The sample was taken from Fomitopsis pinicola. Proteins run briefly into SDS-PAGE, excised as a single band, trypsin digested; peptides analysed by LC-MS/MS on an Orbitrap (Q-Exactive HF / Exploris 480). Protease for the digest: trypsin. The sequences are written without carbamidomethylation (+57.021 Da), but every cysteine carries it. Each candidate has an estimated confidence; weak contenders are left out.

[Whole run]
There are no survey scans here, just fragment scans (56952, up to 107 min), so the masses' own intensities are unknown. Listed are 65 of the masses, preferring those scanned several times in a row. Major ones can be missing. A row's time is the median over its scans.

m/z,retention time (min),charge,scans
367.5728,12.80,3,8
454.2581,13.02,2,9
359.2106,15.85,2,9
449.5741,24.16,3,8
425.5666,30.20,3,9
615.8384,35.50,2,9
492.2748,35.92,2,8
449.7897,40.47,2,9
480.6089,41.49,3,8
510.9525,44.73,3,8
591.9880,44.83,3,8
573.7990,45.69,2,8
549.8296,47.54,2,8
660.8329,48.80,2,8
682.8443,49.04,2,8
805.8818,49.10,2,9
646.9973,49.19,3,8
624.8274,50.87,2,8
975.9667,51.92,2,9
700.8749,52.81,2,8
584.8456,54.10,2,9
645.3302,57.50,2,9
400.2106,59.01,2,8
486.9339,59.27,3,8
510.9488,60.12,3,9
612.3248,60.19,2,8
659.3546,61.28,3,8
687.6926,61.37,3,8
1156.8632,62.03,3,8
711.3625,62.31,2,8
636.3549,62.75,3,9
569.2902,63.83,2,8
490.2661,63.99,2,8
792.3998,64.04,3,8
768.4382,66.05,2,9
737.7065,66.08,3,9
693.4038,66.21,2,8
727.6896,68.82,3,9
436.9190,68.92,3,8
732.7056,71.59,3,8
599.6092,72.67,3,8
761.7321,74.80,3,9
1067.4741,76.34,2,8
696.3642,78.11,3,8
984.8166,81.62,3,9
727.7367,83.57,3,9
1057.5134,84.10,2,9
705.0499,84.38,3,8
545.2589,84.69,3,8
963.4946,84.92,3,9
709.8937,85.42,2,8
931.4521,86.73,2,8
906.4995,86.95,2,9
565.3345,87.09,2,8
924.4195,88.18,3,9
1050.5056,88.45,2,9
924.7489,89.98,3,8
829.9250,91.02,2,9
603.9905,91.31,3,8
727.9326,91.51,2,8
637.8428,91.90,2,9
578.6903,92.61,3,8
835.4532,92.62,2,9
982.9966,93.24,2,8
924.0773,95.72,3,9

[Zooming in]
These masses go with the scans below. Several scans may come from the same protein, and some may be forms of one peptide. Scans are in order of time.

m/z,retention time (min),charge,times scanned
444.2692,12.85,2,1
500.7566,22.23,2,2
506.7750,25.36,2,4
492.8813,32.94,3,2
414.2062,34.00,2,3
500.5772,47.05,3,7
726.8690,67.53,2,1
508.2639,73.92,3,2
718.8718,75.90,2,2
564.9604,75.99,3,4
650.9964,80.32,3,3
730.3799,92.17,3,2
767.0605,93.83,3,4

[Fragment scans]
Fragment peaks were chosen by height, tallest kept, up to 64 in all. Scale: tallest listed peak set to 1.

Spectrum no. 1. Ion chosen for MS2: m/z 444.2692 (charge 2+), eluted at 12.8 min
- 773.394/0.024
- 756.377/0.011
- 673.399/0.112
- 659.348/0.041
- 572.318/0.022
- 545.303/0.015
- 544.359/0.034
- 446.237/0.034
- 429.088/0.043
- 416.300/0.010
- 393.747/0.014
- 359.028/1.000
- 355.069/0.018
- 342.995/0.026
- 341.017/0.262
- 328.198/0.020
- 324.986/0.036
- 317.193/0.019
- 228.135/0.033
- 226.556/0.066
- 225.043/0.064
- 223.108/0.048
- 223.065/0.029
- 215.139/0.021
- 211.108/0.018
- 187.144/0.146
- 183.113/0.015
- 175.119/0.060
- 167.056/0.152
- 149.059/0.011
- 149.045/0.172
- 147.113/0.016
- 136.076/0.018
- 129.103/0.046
Matched peaks:
175.12  y1 +R
416.30  y3 +IK
544.36  y4 +Q
673.40  y5 +E
393.75  y6++ +L
215.14  b2 +TL
328.20  y5-H2O++
187.14  a2
Sequence: TLEQIKR
Posterior probability: 98%
Other candidates: n/a
Source protein: Protein-serine/threonine kinase (FOMPIDRAFT_162408, S8E1W0, Fomitopsis schrenkii)

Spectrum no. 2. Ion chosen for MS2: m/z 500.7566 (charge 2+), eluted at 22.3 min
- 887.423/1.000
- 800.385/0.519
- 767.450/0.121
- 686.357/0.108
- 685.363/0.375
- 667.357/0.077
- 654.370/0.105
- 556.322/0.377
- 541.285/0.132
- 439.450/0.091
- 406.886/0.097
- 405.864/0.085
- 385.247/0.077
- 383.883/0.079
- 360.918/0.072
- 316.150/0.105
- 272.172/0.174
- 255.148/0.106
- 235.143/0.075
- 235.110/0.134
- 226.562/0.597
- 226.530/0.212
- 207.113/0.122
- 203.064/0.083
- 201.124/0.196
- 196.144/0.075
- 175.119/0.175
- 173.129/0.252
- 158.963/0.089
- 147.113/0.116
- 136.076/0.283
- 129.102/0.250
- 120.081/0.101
Matched peaks:
175.12  y1 +R
272.17  y2 +P
556.32  y6
685.36  y7 +E
800.39  y8 +D
887.42  y9 +S
201.12  b2 +IS
316.15  b3 +D
255.15  y2-NH3
667.36  y7-H2O
173.13  a2
Sequence: ISDEGGGIPR
Posterior probability: 99%
Other candidates: n/a
Source protein: Protein-serine/threonine kinase (FOMPIDRAFT_162408, S8E1W0, Fomitopsis schrenkii)

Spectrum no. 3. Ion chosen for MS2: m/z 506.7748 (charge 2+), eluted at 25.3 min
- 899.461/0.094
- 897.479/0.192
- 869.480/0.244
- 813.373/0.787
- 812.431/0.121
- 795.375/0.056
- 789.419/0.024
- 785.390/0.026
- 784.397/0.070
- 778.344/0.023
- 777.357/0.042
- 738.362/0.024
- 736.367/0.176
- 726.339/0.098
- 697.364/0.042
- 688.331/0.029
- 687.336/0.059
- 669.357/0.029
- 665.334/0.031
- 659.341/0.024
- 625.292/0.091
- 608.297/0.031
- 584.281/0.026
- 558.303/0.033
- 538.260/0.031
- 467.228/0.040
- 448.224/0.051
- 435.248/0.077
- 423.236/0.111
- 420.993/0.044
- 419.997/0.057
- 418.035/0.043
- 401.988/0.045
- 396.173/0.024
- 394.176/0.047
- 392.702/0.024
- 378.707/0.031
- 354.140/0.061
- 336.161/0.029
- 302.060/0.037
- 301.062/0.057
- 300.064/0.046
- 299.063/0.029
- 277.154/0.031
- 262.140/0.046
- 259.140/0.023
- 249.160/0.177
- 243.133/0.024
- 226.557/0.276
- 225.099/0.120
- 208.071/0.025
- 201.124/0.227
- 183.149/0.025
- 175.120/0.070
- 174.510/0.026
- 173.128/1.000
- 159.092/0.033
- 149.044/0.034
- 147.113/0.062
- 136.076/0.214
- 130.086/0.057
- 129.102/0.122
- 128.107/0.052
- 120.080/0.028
Matched peaks:
812.43  y7
899.46  y8 +S
201.12  b2 +LS
558.30  b5 +SNR
687.34  b6 +E
784.40  b7 +P
392.70  b7++
897.48  b8 +L
173.13  a2
Sequence: LSSNREPLP
Posterior probability: 99%
Other candidates: n/a
Source protein: Protein-serine/threonine kinase (FOMPIDRAFT_162408, S8E1W0, Fomitopsis schrenkii)
Likely also present: SHELVWDK, 2+, precursor 507.26. Ions: y1 147.11, b2 225.10, y2 262.14, b3 354.14, y3 448.22, b4 467.23, y6 789.42

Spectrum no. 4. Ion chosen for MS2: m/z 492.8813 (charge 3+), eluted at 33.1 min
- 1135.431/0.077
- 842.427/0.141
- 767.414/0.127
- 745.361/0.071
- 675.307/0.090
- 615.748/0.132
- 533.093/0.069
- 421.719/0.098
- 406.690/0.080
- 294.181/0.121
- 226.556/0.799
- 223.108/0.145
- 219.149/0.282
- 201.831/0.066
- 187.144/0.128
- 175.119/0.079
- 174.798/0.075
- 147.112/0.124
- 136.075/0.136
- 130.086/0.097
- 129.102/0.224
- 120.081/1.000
Matched peaks:
147.11  y1 +K
294.18  y2 +F
406.69  y6++
615.75  y9++ +CEE
129.10  y1-H2O
130.09  y1-NH3
219.15  a2
120.08  immonium F
136.08  immonium Y
Sequence: FVCEEHYAM(+15.99)FK
Posterior probability: 98%
Other candidates: n/a
Source protein: Protein-serine/threonine kinase (FOMPIDRAFT_162408, S8E1W0, Fomitopsis schrenkii)

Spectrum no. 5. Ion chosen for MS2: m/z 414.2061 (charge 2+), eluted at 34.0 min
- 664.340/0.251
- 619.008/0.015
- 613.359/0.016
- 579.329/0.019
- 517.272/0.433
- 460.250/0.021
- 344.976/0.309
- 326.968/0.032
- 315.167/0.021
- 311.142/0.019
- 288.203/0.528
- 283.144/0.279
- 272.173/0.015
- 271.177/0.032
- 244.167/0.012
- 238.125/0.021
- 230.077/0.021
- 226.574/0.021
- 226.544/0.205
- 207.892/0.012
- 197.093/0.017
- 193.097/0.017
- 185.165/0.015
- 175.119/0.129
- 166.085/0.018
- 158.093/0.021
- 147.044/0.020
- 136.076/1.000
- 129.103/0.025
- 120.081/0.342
Matched peaks:
175.12  y1 +R
288.20  y2 +L
460.25  y4 +GD
517.27  y5 +G
664.34  y6 +F
311.14  b2 +YF
158.09  y1-NH3
271.18  y2-NH3
283.14  a2
230.08  int. GGD
120.08  immonium F
136.08  immonium Y
Sequence: YFGGDLR
Posterior probability: 99%
Other candidates: n/a
Source protein: Protein-serine/threonine kinase (FOMPIDRAFT_162408, S8E1W0, Fomitopsis schrenkii)

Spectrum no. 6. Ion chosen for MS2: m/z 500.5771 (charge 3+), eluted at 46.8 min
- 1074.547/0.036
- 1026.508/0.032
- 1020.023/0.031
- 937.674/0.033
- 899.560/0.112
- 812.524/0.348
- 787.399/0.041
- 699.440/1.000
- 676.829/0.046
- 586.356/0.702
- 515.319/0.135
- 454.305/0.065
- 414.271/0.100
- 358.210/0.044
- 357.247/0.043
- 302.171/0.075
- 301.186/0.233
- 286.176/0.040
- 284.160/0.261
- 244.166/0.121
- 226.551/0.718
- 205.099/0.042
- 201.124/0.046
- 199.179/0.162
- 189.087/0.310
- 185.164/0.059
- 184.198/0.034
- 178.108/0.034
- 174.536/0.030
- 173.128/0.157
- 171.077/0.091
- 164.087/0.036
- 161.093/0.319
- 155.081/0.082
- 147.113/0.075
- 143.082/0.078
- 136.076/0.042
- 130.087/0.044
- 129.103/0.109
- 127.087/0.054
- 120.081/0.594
Matched peaks:
147.11  y1 +K
357.25  y3 +PI
454.31  y4 +P
301.19  y5++ +F
676.83  y12++
205.10  b2 +FG
129.10  y1-H2O
130.09  y1-NH3
120.08  immonium F
Sequence: FGPEHEDSFPPIK
Posterior probability: 99%
Other candidates: n/a
Source protein: Protein-serine/threonine kinase (FOMPIDRAFT_162408, S8E1W0, Fomitopsis schrenkii)
Likely also present: TSIIATIGPK, 2+, precursor 500.81. Ions: b2 189.09, y2 244.17, b3 302.17, y4 414.27, y5 515.32, y6 586.36, y7 699.44, y8 812.52, y9 899.56

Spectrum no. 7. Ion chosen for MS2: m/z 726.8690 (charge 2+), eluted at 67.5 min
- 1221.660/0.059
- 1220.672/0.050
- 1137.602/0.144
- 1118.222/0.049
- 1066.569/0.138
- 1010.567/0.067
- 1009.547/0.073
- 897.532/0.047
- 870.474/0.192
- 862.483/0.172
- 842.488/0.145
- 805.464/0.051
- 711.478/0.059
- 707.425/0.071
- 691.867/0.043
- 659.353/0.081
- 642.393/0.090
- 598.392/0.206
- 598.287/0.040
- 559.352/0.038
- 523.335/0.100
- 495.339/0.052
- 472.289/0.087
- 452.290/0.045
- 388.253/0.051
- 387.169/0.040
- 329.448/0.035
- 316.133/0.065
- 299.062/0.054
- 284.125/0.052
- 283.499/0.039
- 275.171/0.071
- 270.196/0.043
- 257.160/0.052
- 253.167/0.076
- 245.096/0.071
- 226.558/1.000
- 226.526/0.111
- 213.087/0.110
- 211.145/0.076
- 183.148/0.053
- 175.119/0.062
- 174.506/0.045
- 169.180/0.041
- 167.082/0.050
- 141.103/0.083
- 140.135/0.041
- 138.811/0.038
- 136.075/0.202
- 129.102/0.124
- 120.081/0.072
Matched peaks:
175.12  y1 +R
472.29  y4 +PLS
642.39  y6 +GL
805.46  y7 +Y
862.48  y8 +G
1009.55  y9 +F
1066.57  y10 +G
1137.60  y11 +A
316.13  b3 +APM(+15.99)
387.17  b4 +A
141.10  a2
120.08  immonium F
136.08  immonium Y
Sequence: APM(+15.99)AGFGYGLPLSR
Posterior probability: 99%
Other candidates: n/a
Source protein: Protein-serine/threonine kinase (FOMPIDRAFT_162408, S8E1W0, Fomitopsis schrenkii)

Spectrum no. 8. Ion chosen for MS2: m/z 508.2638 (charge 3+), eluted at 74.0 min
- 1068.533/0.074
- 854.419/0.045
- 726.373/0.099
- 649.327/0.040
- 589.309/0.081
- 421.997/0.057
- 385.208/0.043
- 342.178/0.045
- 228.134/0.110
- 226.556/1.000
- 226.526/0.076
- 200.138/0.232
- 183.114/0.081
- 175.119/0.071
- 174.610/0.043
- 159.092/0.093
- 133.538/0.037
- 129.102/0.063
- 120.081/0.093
Matched peaks:
175.12  y1 +R
589.31  y4 +WLD
726.37  y5 +H
854.42  y6 +Q
1068.53  y8 +DV
228.13  b2 +NI
342.18  b3 +N
200.14  a2
159.09  immonium W
Sequence: NINLDVQHWLDR
Posterior probability: 99%
Other candidates: n/a
Source protein: Protein-serine/threonine kinase (FOMPIDRAFT_162408, S8E1W0, Fomitopsis schrenkii)

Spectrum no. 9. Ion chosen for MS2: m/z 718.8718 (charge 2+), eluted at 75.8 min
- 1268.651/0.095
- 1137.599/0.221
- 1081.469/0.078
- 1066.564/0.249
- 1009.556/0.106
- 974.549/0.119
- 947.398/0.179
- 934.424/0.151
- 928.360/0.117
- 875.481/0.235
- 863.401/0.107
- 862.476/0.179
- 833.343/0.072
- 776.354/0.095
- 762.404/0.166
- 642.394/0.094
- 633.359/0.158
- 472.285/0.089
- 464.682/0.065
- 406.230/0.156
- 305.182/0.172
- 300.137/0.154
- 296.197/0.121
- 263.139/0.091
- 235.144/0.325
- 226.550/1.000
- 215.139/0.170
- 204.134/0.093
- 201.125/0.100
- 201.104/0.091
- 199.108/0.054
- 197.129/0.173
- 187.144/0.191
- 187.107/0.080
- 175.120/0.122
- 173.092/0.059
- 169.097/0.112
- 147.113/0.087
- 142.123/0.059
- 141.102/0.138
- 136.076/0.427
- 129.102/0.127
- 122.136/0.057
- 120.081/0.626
Relative to scan 7, this peptide measures about 15.99 Da lighter. Shared peaks include that scan's y1, y4, y6, y8, y9, y10 and y11. Moved by the same mass: that scan's b3 to 300.14.
Matched peaks:
175.12  y1 +R
472.29  y4 +PLS
642.39  y6 +GL
862.48  y8 +GY
1009.56  y9 +F
1066.56  y10 +G
1137.60  y11 +A
1268.65  y12 +M
169.10  b2 +AP
300.14  b3 +M
141.10  a2
120.08  immonium F
136.08  immonium Y
Sequence: APMAGFGYGLPLSR
Posterior probability: 99%
Other candidates: n/a
Source protein: Protein-serine/threonine kinase (FOMPIDRAFT_162408, S8E1W0, Fomitopsis schrenkii)

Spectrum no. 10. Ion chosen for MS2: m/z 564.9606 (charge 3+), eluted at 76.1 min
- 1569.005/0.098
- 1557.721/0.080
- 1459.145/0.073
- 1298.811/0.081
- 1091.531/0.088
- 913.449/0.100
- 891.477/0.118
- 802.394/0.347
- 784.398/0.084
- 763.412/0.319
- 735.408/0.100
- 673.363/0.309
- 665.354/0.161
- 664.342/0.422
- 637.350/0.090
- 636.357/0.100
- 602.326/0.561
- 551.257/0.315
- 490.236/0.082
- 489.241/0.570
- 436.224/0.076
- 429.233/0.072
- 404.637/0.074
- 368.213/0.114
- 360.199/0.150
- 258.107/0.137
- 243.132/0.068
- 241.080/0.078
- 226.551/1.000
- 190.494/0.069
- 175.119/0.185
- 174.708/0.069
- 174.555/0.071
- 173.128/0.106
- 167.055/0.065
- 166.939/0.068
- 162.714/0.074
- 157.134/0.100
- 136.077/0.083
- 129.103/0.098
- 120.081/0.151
Matched peaks:
175.12  y1 +R
360.20  y3 +NA
489.24  y4 +E
602.33  y5 +I
673.36  y6 +A
436.22  b4
551.26  b5 +D
664.34  b6 +I
763.41  b7 +V
891.48  b8 +Q
784.40  y7-H2O
913.45  y8-NH3
243.13  int. IE
258.11  int. QE
Sequence: ANIHDIVQEAIENAR
Posterior probability: 99%
Other candidates: n/a
Source protein: Protein-serine/threonine kinase (FOMPIDRAFT_162408, S8E1W0, Fomitopsis schrenkii)

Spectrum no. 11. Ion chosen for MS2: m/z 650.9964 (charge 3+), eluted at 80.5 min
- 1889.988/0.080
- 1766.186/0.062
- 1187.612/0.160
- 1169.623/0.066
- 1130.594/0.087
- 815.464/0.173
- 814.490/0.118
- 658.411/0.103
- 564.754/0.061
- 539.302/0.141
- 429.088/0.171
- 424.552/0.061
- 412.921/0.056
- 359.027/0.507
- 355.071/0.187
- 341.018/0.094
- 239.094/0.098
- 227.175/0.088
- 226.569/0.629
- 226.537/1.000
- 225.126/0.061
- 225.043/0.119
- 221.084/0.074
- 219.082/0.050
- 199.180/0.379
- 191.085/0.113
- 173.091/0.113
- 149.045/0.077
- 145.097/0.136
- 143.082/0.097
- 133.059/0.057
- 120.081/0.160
Matched peaks:
539.30  y4
1130.59  y9
1187.61  y10 +G
227.18  b2 +LI
199.18  a2
120.08  immonium F
Sequence: LISMDGFGTDVYIHLNR
Posterior probability: 90%
Other candidates: n/a
Source protein: Protein-serine/threonine kinase (FOMPIDRAFT_162408, S8E1W0, Fomitopsis schrenkii)

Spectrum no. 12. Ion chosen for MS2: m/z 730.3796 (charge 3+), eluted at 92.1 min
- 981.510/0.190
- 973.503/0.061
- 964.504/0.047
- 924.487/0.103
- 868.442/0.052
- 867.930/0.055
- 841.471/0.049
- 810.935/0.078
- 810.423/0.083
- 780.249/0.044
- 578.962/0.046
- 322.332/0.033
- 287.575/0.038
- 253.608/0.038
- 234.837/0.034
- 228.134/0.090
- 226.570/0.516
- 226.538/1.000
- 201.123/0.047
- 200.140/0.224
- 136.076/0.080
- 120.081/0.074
Matched peaks:
841.47  y6
810.42  y12++
867.93  y13++ +D
924.49  y14++ +L
981.51  y15++ +N
228.13  b2 +NI
964.50  b15++
200.14  a2
120.08  immonium F
136.08  immonium Y
Sequence: NINLDVQHWLDRFYLSR
Posterior probability: 90%
Other candidates: n/a
Source protein: Protein-serine/threonine kinase (FOMPIDRAFT_162408, S8E1W0, Fomitopsis schrenkii)

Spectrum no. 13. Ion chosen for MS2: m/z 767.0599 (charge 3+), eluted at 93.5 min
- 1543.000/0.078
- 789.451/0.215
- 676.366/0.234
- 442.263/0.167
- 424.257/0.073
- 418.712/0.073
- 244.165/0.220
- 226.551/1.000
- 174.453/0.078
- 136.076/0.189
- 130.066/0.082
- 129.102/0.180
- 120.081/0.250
Matched peaks:
244.17  y2 +PK
442.26  y4 +PT
676.37  y6 +SF
789.45  y7 +I
129.10  y1-H2O
424.26  y4-H2O
120.08  immonium F
136.08  immonium Y
Sequence: VKEWYAQSFEELISFPTPK
Posterior probability: 60%
Other candidates: anything else - 40%
Source protein: Protein-serine/threonine kinase (FOMPIDRAFT_162408, S8E1W0, Fomitopsis schrenkii), if the peptide is right

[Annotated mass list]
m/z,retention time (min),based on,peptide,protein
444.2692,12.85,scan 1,TLEQIKR,Protein-serine/threonine kinase (S8E1W0)
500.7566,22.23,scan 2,ISDEGGGIPR,Protein-serine/threonine kinase (S8E1W0)
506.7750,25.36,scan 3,LSSNREPLP,Protein-serine/threonine kinase (S8E1W0)
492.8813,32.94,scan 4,FVCEEHYAM(+15.99)FK,Protein-serine/threonine kinase (S8E1W0)
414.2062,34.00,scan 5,YFGGDLR,Protein-serine/threonine kinase (S8E1W0)
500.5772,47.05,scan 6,FGPEHEDSFPPIK,Protein-serine/threonine kinase (S8E1W0)
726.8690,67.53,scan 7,APM(+15.99)AGFGYGLPLSR,Protein-serine/threonine kinase (S8E1W0)
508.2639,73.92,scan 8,NINLDVQHWLDR,Protein-serine/threonine kinase (S8E1W0)
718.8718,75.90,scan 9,APMAGFGYGLPLSR,Protein-serine/threonine kinase (S8E1W0)
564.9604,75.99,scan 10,ANIHDIVQEAIENAR,Protein-serine/threonine kinase (S8E1W0)
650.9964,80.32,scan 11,LISMDGFGTDVYIHLNR,Protein-serine/threonine kinase (S8E1W0)
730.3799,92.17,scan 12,NINLDVQHWLDRFYLSR,Protein-serine/threonine kinase (S8E1W0)
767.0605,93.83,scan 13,VKEWYAQSFEELISFPTPK (uncertain),"Protein-serine/threonine kinase (S8E1W0), if the peptide is right"

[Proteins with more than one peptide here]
- Scans 1, 2, 3, 4, 5, 6, 7, 8, 9, 10, 11 and 12: 11 peptides of Protein-serine/threonine kinase (FOMPIDRAFT_162408, S8E1W0, Fomitopsis schrenkii). These scans cover residues 187-193, 217-233, 263-288, 328-340, 354-363, 393-406 and 411-443 of its 443 residues. Scan 13 may belong here too.